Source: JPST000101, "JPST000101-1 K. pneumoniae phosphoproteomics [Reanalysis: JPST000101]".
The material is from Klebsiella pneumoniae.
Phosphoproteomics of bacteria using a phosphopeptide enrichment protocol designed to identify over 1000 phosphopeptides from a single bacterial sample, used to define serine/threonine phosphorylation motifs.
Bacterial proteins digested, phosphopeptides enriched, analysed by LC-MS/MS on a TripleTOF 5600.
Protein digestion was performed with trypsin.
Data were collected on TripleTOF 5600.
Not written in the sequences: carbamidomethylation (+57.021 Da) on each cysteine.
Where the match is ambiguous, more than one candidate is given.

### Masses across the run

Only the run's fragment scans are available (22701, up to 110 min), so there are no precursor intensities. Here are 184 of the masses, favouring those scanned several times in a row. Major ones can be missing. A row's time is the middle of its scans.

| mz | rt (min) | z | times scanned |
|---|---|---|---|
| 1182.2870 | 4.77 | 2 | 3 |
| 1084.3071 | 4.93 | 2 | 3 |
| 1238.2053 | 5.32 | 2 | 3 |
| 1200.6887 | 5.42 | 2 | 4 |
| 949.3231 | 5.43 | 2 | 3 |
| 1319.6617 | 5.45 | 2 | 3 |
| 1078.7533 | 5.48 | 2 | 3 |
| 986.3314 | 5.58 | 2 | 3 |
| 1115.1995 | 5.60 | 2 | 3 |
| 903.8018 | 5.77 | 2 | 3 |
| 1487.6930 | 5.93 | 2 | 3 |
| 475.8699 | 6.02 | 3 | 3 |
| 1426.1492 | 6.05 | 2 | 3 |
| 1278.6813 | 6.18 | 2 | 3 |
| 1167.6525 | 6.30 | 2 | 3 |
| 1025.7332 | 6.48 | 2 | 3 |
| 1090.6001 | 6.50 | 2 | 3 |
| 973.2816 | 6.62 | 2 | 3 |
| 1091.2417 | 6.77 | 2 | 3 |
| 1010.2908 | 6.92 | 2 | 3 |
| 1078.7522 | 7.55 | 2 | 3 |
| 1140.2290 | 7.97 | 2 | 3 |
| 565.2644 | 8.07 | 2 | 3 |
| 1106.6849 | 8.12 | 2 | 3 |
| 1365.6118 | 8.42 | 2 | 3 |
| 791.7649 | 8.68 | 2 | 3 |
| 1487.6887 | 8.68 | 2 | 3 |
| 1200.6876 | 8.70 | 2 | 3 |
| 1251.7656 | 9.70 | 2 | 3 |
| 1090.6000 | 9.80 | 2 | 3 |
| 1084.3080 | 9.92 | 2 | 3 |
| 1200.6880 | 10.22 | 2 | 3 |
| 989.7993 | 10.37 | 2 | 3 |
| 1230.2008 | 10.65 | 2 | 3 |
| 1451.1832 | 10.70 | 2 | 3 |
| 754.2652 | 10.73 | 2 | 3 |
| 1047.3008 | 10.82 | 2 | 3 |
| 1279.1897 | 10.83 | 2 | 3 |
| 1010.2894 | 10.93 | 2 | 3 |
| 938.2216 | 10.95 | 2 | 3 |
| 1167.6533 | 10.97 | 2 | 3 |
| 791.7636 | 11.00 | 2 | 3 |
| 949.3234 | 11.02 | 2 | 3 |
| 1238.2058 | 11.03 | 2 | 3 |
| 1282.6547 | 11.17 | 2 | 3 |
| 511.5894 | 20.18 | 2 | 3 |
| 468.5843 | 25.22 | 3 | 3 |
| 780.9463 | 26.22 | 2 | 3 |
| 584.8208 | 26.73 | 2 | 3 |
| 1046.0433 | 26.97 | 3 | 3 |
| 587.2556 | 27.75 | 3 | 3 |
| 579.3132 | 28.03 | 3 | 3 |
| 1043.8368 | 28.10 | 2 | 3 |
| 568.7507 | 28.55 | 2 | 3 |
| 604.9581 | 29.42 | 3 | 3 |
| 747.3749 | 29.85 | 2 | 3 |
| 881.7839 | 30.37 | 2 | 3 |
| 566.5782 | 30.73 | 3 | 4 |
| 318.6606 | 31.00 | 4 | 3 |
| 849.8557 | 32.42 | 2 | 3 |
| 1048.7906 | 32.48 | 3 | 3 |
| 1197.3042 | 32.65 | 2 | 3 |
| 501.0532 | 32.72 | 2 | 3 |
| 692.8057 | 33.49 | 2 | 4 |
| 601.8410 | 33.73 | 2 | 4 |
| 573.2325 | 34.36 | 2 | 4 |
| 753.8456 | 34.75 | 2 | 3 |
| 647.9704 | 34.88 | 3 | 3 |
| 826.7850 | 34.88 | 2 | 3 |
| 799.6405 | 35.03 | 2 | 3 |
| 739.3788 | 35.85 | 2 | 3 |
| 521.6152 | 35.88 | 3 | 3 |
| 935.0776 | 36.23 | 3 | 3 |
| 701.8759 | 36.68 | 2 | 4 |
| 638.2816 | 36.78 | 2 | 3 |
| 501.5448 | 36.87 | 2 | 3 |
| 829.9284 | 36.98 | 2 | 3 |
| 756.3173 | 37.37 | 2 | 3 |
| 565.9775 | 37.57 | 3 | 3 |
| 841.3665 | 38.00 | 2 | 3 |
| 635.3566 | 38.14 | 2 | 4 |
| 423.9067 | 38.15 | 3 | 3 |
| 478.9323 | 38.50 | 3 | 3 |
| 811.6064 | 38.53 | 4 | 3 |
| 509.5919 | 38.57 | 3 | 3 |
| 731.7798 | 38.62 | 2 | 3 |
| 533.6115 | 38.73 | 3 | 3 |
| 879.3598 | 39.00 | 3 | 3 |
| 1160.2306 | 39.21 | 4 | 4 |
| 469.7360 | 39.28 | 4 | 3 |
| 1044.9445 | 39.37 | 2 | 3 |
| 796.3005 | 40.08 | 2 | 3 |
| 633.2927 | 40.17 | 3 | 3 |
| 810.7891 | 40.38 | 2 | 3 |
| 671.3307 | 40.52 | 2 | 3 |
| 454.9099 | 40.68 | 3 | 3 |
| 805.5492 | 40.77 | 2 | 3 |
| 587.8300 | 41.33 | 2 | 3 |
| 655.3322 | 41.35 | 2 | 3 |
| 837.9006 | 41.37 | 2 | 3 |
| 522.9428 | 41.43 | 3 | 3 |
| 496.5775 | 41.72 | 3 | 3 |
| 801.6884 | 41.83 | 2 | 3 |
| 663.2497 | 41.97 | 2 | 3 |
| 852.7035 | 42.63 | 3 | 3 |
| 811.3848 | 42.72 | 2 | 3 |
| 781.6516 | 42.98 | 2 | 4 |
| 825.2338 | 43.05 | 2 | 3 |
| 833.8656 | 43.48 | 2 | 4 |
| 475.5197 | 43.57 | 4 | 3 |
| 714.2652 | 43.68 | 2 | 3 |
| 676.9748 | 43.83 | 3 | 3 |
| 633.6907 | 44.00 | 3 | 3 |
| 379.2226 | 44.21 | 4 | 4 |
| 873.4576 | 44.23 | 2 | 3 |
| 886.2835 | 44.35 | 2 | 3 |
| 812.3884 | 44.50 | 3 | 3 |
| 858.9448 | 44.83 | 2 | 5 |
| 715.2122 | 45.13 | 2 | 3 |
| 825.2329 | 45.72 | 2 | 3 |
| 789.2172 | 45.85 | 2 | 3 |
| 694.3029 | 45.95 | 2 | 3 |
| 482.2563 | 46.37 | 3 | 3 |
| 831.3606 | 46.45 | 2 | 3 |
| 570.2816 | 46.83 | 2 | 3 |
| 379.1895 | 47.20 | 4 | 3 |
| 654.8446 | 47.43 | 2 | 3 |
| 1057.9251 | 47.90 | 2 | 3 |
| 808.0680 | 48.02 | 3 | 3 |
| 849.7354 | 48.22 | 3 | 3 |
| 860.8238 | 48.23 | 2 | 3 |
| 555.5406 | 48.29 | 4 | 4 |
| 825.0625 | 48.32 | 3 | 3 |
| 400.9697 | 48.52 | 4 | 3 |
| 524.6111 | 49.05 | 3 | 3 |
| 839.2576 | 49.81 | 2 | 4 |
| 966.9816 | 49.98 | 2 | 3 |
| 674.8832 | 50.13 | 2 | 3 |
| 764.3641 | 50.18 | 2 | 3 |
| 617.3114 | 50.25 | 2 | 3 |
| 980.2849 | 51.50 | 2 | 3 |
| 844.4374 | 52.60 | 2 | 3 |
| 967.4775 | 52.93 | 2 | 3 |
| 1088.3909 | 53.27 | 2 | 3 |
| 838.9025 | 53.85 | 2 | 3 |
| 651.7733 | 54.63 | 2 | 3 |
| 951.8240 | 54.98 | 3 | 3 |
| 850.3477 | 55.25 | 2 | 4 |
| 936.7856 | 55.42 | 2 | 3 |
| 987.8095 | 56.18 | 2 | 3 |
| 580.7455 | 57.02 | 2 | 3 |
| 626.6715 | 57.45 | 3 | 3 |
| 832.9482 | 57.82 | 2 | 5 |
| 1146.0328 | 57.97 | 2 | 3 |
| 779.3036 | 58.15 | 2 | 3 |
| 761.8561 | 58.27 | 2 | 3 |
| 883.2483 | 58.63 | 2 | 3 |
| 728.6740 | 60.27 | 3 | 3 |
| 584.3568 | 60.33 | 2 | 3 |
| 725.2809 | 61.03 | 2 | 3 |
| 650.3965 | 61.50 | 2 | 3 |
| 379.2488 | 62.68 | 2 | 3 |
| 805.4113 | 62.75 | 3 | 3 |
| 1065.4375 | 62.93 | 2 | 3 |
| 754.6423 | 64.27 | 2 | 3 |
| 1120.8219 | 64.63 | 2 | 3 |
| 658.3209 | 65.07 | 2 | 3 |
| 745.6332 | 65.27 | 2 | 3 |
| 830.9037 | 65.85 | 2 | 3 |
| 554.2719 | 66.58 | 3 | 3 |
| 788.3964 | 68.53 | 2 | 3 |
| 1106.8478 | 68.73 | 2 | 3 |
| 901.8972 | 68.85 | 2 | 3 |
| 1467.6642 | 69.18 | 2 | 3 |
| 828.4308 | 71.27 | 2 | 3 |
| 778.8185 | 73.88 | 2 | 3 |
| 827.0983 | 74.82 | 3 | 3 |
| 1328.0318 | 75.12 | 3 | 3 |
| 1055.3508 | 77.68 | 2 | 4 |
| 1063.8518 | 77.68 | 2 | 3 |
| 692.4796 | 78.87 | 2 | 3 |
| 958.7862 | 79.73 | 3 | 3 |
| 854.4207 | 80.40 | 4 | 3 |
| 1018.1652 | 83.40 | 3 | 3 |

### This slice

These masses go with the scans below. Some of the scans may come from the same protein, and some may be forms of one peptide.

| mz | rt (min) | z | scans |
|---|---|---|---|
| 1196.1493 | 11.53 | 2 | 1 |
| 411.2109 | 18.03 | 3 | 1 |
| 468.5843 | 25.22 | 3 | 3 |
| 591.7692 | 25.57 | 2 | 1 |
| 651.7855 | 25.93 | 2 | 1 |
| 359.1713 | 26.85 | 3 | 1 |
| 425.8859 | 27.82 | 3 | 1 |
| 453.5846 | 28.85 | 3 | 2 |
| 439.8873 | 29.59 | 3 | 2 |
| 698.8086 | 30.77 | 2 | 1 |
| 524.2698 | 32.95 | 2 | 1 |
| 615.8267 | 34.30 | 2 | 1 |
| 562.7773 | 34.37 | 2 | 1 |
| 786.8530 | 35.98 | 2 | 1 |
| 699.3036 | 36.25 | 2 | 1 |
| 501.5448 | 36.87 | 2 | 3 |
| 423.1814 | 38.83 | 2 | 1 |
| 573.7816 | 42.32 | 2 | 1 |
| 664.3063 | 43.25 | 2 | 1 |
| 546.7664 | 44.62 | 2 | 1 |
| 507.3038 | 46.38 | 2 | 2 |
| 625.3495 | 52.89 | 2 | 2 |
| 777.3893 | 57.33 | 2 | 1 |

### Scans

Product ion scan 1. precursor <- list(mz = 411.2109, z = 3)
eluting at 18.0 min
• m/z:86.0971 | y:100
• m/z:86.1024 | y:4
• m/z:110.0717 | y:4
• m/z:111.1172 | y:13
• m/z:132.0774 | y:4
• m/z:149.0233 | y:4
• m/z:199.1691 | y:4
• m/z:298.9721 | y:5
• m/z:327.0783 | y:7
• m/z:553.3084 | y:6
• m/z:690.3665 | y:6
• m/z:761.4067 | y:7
Peak annotations: imm L/I = 86.10, imm H = 110.07, y4 = 553.31, y5 = 690.37, y6 = 761.41
First choice: LDNQAHSYRK - 90%
Source protein: Major outer membrane lipoprotein Lpp (lpp, A6TAE1)

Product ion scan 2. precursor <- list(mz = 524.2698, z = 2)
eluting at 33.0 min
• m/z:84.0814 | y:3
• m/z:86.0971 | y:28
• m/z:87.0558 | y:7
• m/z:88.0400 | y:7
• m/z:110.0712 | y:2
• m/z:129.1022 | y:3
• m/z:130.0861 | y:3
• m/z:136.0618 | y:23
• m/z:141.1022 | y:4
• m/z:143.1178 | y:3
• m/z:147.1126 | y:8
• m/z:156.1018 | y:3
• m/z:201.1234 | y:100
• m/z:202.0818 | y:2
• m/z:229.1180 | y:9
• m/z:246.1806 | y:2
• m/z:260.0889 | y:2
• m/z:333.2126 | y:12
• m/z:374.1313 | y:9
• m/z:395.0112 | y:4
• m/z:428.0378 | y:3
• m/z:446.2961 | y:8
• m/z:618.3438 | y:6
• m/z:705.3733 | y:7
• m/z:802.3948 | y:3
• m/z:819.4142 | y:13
Peak annotations: imm K-NH3 = 84.08, imm L/I = 86.10, imm N = 87.06, a1 = 88.04, y1-H2O = 129.10, y1-NH3 = 130.09, y1 = 147.11, a2 = 201.12, int. NS = 202.08, b2 = 229.12, y2 = 246.18, int. SGD = 260.09, y3 = 333.21, int. NSGD = 374.13, y4 = 446.30, y6 = 618.34, y7 = 705.37, y8-NH3 = 802.39, y8 = 819.41
First choice: DINSGDISVK - 99%
Source protein: Osmotically-inducible protein Y (osmY, A0A485VQK3)

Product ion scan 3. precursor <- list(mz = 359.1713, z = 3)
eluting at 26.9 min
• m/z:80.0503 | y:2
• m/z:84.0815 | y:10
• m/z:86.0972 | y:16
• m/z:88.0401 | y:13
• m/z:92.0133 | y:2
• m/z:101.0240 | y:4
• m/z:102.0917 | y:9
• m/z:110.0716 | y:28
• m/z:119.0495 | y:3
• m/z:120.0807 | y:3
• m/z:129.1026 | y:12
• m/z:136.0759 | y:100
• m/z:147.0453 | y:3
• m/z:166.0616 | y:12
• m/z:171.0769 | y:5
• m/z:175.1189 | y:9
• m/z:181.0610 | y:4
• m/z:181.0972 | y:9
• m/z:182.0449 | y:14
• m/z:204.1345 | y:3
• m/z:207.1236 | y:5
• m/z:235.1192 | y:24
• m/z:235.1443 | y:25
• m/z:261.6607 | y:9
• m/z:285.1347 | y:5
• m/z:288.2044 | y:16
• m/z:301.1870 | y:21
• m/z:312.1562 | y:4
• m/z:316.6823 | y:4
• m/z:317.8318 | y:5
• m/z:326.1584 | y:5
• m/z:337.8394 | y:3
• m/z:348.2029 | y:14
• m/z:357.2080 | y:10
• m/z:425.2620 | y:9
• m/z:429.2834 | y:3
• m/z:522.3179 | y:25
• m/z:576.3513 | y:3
Peak annotations: imm L/I = 86.10, a1 = 88.04, imm H = 110.07, imm Y = 136.08, y1 = 175.12, int. PH-CO = 207.12, int. PH = 235.12, y4 2+ = 261.66, y2 = 288.20, parent-CH4SO 3+ = 337.84, int. PHL = 348.20, y3 = 425.26, y4 = 522.32
First choice: DM(+15.99)YQPHLR - 55%
Source protein: Flavodoxin (yqcA, A6TD63), if the peptide is right

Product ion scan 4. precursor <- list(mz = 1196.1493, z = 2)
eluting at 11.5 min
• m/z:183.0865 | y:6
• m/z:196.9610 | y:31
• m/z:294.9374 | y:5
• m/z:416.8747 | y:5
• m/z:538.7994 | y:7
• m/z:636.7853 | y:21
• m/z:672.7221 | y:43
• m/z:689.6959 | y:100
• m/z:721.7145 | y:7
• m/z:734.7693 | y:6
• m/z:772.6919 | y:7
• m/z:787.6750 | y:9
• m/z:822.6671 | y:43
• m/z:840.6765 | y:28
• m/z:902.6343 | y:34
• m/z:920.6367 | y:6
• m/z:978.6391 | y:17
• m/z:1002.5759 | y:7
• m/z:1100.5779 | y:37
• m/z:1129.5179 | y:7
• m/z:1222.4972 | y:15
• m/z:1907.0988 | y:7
Peak annotations: none
First choice: no confident match

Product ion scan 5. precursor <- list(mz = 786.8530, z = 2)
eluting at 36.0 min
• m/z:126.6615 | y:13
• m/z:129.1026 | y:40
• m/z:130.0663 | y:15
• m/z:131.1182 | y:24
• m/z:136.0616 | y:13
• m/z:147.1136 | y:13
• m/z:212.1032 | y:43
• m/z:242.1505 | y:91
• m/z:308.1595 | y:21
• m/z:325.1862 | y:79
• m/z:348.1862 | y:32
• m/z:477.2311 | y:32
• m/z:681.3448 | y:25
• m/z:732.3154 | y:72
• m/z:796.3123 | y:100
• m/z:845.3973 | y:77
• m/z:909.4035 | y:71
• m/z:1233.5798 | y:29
Peak annotations: y1-H2O = 129.10, y1 = 147.11, b2 = 242.15, b3-H3PO4 = 325.19, y4 = 348.19, y5 = 477.23, y8-CH4SO = 732.32, y8 = 796.31, y9-CH4SO = 845.40, y9 = 909.40, y12-H3PO4 = 1233.58
First choice: IQT(+79.97)QLIGM(+15.99)DEGSGK - 99%
Source protein: PTS lactose transporter subunit IIA (chbA_2, A0A060VD99)

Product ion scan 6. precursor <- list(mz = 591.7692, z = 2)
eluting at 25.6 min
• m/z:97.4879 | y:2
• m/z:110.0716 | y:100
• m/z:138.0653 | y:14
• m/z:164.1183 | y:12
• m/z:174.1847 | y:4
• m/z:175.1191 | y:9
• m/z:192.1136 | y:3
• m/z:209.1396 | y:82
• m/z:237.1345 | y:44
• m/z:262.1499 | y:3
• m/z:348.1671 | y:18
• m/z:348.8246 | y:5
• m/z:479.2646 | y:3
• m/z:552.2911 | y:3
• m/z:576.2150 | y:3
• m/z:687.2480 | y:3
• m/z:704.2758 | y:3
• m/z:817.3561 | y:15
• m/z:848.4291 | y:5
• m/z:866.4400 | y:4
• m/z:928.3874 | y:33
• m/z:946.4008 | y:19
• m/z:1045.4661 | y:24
Peak annotations: imm H = 110.07, y1 = 175.12, a2 = 209.14, b2 = 237.13, y2 = 262.15, b3-H2O = 348.17, b4 = 479.26, y4 = 576.22, y5-NH3 = 687.25, y5 = 704.28, y6 = 817.36, y7-H2O = 928.39, y7 = 946.40, y8 = 1045.47
First choice: HVELQY(+79.97)ASR - 99%
Source protein: Putative enzyme (yddH, A0A377WIN2)

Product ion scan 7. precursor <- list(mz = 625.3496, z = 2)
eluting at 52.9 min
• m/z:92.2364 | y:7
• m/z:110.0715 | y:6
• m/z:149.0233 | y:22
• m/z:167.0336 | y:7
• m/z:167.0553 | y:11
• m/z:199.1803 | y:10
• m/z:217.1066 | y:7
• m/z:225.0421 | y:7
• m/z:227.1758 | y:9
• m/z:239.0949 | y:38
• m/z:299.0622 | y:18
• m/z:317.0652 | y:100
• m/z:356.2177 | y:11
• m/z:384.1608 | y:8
Peak annotations: imm H = 110.07, a2 = 199.18, b2 = 227.18, b3 = 356.22, y3 = 384.16
First choice: LLEVINAINNH - 90%
Source protein: Protein of uncharacterized function (DUF3423) (NCTC13465_01751, A0A2X3H5U9)

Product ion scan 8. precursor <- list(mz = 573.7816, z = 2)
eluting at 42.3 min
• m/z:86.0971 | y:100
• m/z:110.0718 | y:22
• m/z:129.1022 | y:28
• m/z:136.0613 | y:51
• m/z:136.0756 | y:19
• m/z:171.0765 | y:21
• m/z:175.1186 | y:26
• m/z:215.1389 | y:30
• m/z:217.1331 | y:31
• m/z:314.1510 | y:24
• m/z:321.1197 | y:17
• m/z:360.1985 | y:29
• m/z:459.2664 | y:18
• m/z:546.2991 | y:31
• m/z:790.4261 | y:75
Peak annotations: y1 = 175.12, y3 = 360.20, y4 = 459.27, y5 = 546.30, y7 = 790.43
First choice: (-17.03)-QGSTPFSVGQR - 99%
Source protein: Outer membrane lipoprotein (slyB, A6T9Y9)

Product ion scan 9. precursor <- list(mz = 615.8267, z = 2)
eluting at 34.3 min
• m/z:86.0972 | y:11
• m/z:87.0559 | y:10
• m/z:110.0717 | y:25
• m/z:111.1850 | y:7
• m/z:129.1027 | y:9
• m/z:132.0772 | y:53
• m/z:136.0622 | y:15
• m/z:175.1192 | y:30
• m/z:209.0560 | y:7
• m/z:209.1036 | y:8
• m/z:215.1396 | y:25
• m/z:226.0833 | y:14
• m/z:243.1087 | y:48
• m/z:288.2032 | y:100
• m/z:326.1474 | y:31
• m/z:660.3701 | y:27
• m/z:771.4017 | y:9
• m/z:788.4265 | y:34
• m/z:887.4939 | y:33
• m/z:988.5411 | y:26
Peak annotations: imm L/I = 86.10, a1 = 87.06, y1 = 175.12, b2-NH3 = 226.08, b2 = 243.11, y2 = 288.20, b3-H2O = 326.15, y6 = 660.37, y7-NH3 = 771.40, y7 = 788.43, y8 = 887.49, y9 = 988.54
First choice: NQTVQSVADIR - 99%
Source protein: Thiol:disulfide interchange protein (dsbA, A6TG65)

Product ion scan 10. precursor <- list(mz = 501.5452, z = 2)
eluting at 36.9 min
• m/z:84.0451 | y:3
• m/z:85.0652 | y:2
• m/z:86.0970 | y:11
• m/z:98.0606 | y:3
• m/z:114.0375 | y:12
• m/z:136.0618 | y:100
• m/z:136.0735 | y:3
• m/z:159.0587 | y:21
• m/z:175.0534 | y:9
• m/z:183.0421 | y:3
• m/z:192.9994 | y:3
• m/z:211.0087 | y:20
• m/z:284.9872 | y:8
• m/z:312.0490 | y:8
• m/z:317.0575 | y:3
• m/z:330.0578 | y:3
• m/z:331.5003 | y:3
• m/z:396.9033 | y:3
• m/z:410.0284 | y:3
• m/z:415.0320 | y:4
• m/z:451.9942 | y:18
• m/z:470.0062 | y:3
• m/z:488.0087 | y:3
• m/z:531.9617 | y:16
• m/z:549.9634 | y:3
Peak annotations: none
First choice: unknown

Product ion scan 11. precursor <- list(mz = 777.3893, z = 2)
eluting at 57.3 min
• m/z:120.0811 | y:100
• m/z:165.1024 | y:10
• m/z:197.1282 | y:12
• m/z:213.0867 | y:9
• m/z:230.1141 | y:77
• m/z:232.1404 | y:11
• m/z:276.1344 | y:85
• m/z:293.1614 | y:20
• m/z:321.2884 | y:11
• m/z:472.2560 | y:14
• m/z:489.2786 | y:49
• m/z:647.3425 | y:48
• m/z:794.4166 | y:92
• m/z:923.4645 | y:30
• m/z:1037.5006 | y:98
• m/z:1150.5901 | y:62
Peak annotations: imm F = 120.08, y2 = 232.14, b3 = 276.13, y5-NH3 = 472.26, y5 = 489.28, y7 = 647.34, y8 = 794.42, y9 = 923.46, y10 = 1037.50, y11 = 1150.59
First choice: AGFQLNEFSASGLGR - 99%
Source protein: Long-chain fatty acid transport protein (fadL, A0A2C5UIL0)

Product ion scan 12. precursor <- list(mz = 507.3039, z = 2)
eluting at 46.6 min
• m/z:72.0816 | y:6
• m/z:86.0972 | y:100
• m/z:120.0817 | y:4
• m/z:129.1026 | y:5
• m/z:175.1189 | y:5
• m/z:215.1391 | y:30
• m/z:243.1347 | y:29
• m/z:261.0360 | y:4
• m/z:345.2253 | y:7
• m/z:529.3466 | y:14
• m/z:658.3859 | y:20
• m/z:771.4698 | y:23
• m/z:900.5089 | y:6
Peak annotations: imm V = 72.08, imm L/I = 86.10, y1 = 175.12, a2 = 215.14, b2 = 243.13, y3 = 345.23, y5 = 529.35, y6 = 658.39, y7 = 771.47, y8 = 900.51
First choice: IEIEAIAVR - 99%
Source protein: 2-iminobutanoate/2-iminopropanoate deaminase (yjgF, A6THH2)

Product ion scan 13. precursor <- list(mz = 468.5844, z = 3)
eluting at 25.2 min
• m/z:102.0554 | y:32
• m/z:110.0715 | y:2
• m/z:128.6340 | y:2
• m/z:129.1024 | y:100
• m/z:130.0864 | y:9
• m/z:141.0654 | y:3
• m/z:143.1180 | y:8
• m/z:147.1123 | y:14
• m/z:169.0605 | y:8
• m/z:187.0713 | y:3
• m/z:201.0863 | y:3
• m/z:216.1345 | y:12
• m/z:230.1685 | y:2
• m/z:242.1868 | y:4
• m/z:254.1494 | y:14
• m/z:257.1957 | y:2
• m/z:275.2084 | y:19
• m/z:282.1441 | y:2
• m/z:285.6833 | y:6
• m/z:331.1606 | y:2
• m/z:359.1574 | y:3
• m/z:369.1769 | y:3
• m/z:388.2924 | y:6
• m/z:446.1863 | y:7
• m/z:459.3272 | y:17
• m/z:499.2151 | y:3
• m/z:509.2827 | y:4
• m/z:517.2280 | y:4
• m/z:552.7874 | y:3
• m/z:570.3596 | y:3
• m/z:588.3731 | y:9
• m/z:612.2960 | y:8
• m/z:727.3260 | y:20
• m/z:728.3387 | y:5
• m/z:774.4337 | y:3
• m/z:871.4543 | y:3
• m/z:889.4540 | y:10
Peak annotations: a1 = 102.06, y1-H2O = 129.10, y1-NH3 = 130.09, y1 = 147.11, b2-H2O = 169.06, b2 = 187.07, int. AE = 201.09, int. SK = 216.13, y4 2+ = 230.17, int. LK = 242.19, y2-H2O = 257.20, y2 = 275.21, b3-H2O = 282.14, y5-H2O 2+ = 285.68, int. SKD = 331.16, int. KDD = 359.16, b4-H2O = 369.18, y3 = 388.29, int. SKDD = 446.19, y4 = 459.33, y9 2+ = 509.28, y5-H2O = 570.36, y5 = 588.37, b6-H2O = 612.30, b7-H2O = 727.33, y7 = 774.43, y8-H2O = 871.45, y8 = 889.45
First choice: EGISKDDAEALKK - 99%
Source protein: Large ribosomal subunit protein bL12 (rplL, A6TGN9)

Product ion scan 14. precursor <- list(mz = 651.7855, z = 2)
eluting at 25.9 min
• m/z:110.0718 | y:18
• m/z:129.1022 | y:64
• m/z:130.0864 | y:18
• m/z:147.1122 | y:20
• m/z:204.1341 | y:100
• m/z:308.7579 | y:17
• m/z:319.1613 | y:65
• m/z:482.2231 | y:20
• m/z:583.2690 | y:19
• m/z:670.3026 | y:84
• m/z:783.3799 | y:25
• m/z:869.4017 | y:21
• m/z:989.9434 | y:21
Peak annotations: y1-H2O = 129.10, y1-NH3 = 130.09, y1 = 147.11, y2 = 204.13, y3 = 319.16, y4 = 482.22, y5 = 583.27, y6 = 670.30, y7 = 783.38
First choice: GSNM(+15.99)NLSTYDGK - 99%
Source protein: Lysozyme inhibitor (NCTC9645_06446, A0A2X3I705)

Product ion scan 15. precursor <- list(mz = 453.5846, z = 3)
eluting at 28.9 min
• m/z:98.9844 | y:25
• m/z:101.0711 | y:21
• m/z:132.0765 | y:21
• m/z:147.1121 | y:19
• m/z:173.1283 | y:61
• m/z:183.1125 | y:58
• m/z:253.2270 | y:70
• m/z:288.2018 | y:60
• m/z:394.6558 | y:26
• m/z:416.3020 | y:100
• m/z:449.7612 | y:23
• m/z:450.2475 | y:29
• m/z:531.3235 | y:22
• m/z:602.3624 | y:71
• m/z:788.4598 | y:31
Peak annotations: imm Q = 101.07, y1 = 147.11, y3 = 416.30, y8-H2O 2+ = 449.76, y8-NH3 2+ = 450.25, y4 = 531.32, y5 = 602.36, y7 = 788.46
First choice: NQTVQSVADIRK - 90%
Source protein: Thiol:disulfide interchange protein (dsbA, A6TG65)

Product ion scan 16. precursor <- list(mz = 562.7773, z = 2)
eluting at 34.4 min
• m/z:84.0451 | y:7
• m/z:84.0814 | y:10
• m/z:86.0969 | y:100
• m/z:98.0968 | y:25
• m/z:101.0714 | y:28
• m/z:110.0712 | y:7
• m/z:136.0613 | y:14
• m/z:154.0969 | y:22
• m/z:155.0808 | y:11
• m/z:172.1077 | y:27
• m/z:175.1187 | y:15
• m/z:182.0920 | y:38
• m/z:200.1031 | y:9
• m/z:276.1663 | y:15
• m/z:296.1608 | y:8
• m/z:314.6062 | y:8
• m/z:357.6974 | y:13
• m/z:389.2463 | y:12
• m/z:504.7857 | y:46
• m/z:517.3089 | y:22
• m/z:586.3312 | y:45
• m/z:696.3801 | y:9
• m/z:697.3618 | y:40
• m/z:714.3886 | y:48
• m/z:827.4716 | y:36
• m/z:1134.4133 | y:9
Peak annotations: imm Q-NH3 = 84.05, imm L/I = 86.10, a1 = 101.07, a2 = 172.11, y1 = 175.12, b2-H2O = 182.09, b2 = 200.10, y2 = 276.17, b3-NH3 = 296.16, y6-H3PO4 2+ = 357.70, y3 = 389.25, y4 = 517.31, y5-H3PO4 = 586.33, y6-H3PO4 = 714.39, y7-H3PO4 = 827.47
First choice: QALQS(+79.97)QLTR - 99%
Source protein: Ubiquinone biosynthesis accessory factor UbiK (yqiC, A0A378FWK4)

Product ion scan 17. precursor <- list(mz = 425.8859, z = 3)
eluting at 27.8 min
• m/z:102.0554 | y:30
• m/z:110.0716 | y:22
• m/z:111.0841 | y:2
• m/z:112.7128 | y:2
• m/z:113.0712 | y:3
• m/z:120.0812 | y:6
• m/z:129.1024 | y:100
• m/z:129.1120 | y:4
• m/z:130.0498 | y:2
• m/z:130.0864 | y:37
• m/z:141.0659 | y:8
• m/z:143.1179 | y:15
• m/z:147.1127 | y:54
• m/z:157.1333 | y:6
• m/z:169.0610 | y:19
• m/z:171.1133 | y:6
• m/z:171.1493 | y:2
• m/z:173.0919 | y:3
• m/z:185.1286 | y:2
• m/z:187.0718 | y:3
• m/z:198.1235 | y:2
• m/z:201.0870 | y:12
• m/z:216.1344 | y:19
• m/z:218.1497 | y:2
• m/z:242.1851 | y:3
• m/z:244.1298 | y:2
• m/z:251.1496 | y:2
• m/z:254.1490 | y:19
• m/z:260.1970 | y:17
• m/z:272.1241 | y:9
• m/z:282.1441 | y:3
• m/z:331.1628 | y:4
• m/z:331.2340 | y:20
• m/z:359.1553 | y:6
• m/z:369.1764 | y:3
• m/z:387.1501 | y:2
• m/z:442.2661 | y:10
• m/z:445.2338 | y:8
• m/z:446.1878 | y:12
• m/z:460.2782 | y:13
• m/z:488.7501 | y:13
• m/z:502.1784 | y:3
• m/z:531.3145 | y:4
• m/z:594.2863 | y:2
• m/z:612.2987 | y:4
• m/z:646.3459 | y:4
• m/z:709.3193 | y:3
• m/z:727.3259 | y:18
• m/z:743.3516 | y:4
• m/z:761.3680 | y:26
Compared with scan 13, the neutral mass is about 128.10 Da lighter. Shared peaks include scan 13's b2 and y1. Moved by the same mass: scan 13's y3 to 260.20 (y2 here), y4 to 331.23 (y3 here), y5 to 460.28 (y4 here), y7 to 646.35 (y6 here), y8 to 761.37 (y7 here).
Peak annotations: a1 = 102.06, y1-H2O = 129.10, y1-NH3 = 130.09, int. GI-CO = 143.12, y1 = 147.11, int. AL-CO = 157.13, b2-H2O = 169.06, int. GI = 171.11, int. AE-CO = 173.09, int. AL = 185.13, b2 = 187.07, int. SK-H2O = 198.12, int. AE = 201.09, int. SK = 216.13, y2-H2O = 242.19, int. KD = 244.13, y2 = 260.20, int. AEA = 272.12, b3-H2O = 282.14, int. SKD = 331.16, y3 = 331.23, int. KDD = 359.16, b4-H2O = 369.18, int. DAEA = 387.15, y4-H2O = 442.27, y8 2+ = 445.23, int. SKDD = 446.19, y4 = 460.28, y9 2+ = 488.75, y5 = 531.31, b6-H2O = 612.30, y6 = 646.35, b7-H2O = 727.33, y7-H2O = 743.35, y7 = 761.37
First choice: EGISKDDAEALK - 99%
Source protein: Large ribosomal subunit protein bL12 (rplL, A6TGN9)

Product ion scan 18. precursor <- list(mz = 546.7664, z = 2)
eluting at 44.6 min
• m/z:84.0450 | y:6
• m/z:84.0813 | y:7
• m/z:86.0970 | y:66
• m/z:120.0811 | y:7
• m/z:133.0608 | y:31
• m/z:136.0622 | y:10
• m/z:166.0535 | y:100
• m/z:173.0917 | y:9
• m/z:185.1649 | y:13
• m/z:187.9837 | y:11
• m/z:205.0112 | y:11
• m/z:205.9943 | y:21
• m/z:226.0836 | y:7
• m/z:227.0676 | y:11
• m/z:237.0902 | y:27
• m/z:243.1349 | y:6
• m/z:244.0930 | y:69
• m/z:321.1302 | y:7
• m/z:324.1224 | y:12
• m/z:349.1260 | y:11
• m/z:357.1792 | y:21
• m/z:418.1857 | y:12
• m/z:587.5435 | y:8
Peak annotations: imm E-H2O = 84.05, imm L/I = 86.10, y1 = 166.05, y2-CH4SO = 173.09, b2-H2O = 226.08, b2-NH3 = 227.07, y2 = 237.09, int. IE = 243.13, b2 = 244.09, y3 = 324.12, b3 = 357.18
First choice: DQIIEAVSAM(+15.99) - 99%
Source protein: Large ribosomal subunit protein bL12 (rplL, A6TGN9)

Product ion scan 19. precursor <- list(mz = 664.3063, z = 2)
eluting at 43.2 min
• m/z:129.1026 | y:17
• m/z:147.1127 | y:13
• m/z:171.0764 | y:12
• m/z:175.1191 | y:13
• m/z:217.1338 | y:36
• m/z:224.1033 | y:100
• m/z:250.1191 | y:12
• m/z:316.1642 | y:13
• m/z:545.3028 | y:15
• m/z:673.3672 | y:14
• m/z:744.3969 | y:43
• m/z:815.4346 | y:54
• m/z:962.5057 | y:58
Peak annotations: b2-H3PO4 = 171.08, y1 = 175.12, int. PFA = 316.16, y5 = 545.30, y6 = 673.37, y7 = 744.40, y8 = 815.43, y9 = 962.51
First choice: ST(+79.97)PFAAQVAAER - 65%; alternatively S(+79.97)TPFAAQVAAER - 35%
The doubt is over which residue is modified.
Source protein: Small ribosomal subunit protein uS11 (rpsK, A6TEV0)

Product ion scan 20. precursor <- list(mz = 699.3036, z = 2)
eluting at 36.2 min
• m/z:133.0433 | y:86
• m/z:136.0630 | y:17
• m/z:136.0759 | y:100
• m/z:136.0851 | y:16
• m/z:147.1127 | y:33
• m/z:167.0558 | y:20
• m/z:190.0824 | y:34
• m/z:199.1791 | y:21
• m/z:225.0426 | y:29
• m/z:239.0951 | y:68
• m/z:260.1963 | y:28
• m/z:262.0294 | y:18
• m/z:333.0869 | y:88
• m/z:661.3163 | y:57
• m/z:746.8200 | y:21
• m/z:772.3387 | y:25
Peak annotations: imm C(cam) = 133.04, imm Y = 136.08, y1 = 147.11, y2 = 260.20, b3 = 333.09, y6 = 661.32, y7-NH3 = 772.34
First choice: DGCYLQGNDDLK - 90%
Source protein: TonB-dependent siderophore receptor (B5L96_21310, A0A332GH96)

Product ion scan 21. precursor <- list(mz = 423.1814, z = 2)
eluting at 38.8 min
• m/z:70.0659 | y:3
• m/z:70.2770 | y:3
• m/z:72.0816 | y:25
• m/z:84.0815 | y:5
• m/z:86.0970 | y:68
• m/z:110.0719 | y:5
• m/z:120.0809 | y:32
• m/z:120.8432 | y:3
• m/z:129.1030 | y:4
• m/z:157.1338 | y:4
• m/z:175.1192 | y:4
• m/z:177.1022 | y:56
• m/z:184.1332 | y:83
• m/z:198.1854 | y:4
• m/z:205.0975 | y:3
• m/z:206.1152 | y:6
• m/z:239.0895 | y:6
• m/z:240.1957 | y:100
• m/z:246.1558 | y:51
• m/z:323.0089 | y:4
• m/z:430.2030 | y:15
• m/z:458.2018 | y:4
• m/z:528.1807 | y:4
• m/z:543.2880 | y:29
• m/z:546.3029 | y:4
Peak annotations: imm L/I = 86.10, imm F = 120.08, y1 = 175.12, a2 = 177.10, b2 = 205.10, y2 = 246.16, y4-H3PO4 = 430.20, y4 = 528.18, y5-H3PO4 = 543.29
First choice: GFIS(+79.97)DAR - 75%
Source protein: Universal stress protein G (uspG_2, A0A508ZVW5), if the peptide is right

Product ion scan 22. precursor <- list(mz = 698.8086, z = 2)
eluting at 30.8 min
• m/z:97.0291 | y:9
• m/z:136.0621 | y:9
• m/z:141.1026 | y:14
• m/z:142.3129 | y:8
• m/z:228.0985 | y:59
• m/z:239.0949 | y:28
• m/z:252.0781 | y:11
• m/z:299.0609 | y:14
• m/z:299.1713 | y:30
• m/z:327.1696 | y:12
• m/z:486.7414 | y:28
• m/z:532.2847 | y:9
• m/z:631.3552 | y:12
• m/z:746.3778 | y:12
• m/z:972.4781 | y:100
Peak annotations: b3-H3PO4 = 228.10, b4-H3PO4 = 327.17, y9 2+ = 486.74, y5 = 532.28, y6 = 631.36, y7 = 746.38, y9 = 972.48
First choice: TGS(+79.97)VPEDVSAQAR - 60%; alternatively T(+79.97)GSVPEDVSAQAR - 30%
The doubt is over which residue is modified.
Source protein: 2-iminobutanoate/2-iminopropanoate deaminase (yjgF, A6THH2)

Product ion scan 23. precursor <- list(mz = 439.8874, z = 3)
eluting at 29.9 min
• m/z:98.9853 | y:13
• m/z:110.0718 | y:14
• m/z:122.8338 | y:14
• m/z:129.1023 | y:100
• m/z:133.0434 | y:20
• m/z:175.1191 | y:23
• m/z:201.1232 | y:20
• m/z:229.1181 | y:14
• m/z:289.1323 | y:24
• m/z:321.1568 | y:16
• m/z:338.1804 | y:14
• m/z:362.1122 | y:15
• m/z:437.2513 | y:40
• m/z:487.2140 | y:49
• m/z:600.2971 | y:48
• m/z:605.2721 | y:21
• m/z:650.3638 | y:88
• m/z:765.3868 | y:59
Peak annotations: imm C(cam) = 133.04, b4 = 487.21, b5 = 600.30, y5 = 605.27
First choice: KNEDILSNCKP - 90%
Source protein: Lysozyme inhibitor (NCTC9645_06446, A0A2X3I705)

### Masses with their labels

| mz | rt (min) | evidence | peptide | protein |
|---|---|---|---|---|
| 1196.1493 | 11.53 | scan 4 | unknown | - |
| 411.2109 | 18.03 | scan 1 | LDNQAHSYRK | lpp |
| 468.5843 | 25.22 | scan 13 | EGISKDDAEALKK | rplL |
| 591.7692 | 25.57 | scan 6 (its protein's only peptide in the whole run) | HVELQY(+79.97)ASR | yddH (rests on one peptide) |
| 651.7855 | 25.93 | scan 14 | GSNM(+15.99)NLSTYDGK | Lysozyme inhibitor (A0A2X3I705) |
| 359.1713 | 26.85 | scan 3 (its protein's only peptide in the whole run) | DM(+15.99)YQPHLR (uncertain) | yqcA, if the peptide is right (rests on one peptide) |
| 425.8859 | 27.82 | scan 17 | EGISKDDAEALK | rplL |
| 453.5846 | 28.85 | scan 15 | NQTVQSVADIRK | dsbA |
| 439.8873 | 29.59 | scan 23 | KNEDILSNCKP | Lysozyme inhibitor (A0A2X3I705) |
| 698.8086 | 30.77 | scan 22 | TGS(+79.97)VPEDVSAQAR (site uncertain) | yjgF |
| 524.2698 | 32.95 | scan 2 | DINSGDISVK | osmY |
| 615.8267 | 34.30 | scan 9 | NQTVQSVADIR | dsbA |
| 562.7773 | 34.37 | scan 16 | QALQS(+79.97)QLTR | yqiC |
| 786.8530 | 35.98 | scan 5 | IQT(+79.97)QLIGM(+15.99)DEGSGK | PTS lactose transporter subunit IIA (A0A060VD99) |
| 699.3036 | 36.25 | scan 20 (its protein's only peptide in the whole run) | DGCYLQGNDDLK | TonB-dependent siderophore receptor (A0A332GH96) (rests on one peptide) |
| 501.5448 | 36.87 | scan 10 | unknown | - |
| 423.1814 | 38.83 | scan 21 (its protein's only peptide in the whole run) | GFIS(+79.97)DAR (uncertain) | Universal stress protein G (A0A508ZVW5), if the peptide is right (rests on one peptide) |
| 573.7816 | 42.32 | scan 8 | (-17.03)-QGSTPFSVGQR | slyB |
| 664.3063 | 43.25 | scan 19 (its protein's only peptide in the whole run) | ST(+79.97)PFAAQVAAER (site uncertain) | rpsK (rests on one peptide) |
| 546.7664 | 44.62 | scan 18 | DQIIEAVSAM(+15.99) | rplL |
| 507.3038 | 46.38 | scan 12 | IEIEAIAVR | yjgF |
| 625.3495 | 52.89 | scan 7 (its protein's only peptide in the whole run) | LLEVINAINNH | Protein of uncharacterized function (DUF3423) (A0A2X3H5U9) (rests on one peptide) |
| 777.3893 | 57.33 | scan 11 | AGFQLNEFSASGLGR | fadL |

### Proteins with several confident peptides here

- Scans 9 and 15: 2 peptides of Thiol:disulfide interchange protein (dsbA, A6TG65). These scans cover residues 117-128 of its 207 residues.
- Scans 12 and 22: 2 peptides of 2-iminobutanoate/2-iminopropanoate deaminase (yjgF, A6THH2). These scans cover residues 39-51 and 119-127 of its 128 residues.
- Scans 13, 17 and 18: 3 peptides of Large ribosomal subunit protein bL12 (rplL, A6TGN9). These scans cover residues 6-15 and 97-109 of its 121 residues.
- Scans 14 and 23: 2 peptides of Lysozyme inhibitor (NCTC9645_06446, A0A2X3I705). These scans cover residues 83-105 of its 105 residues.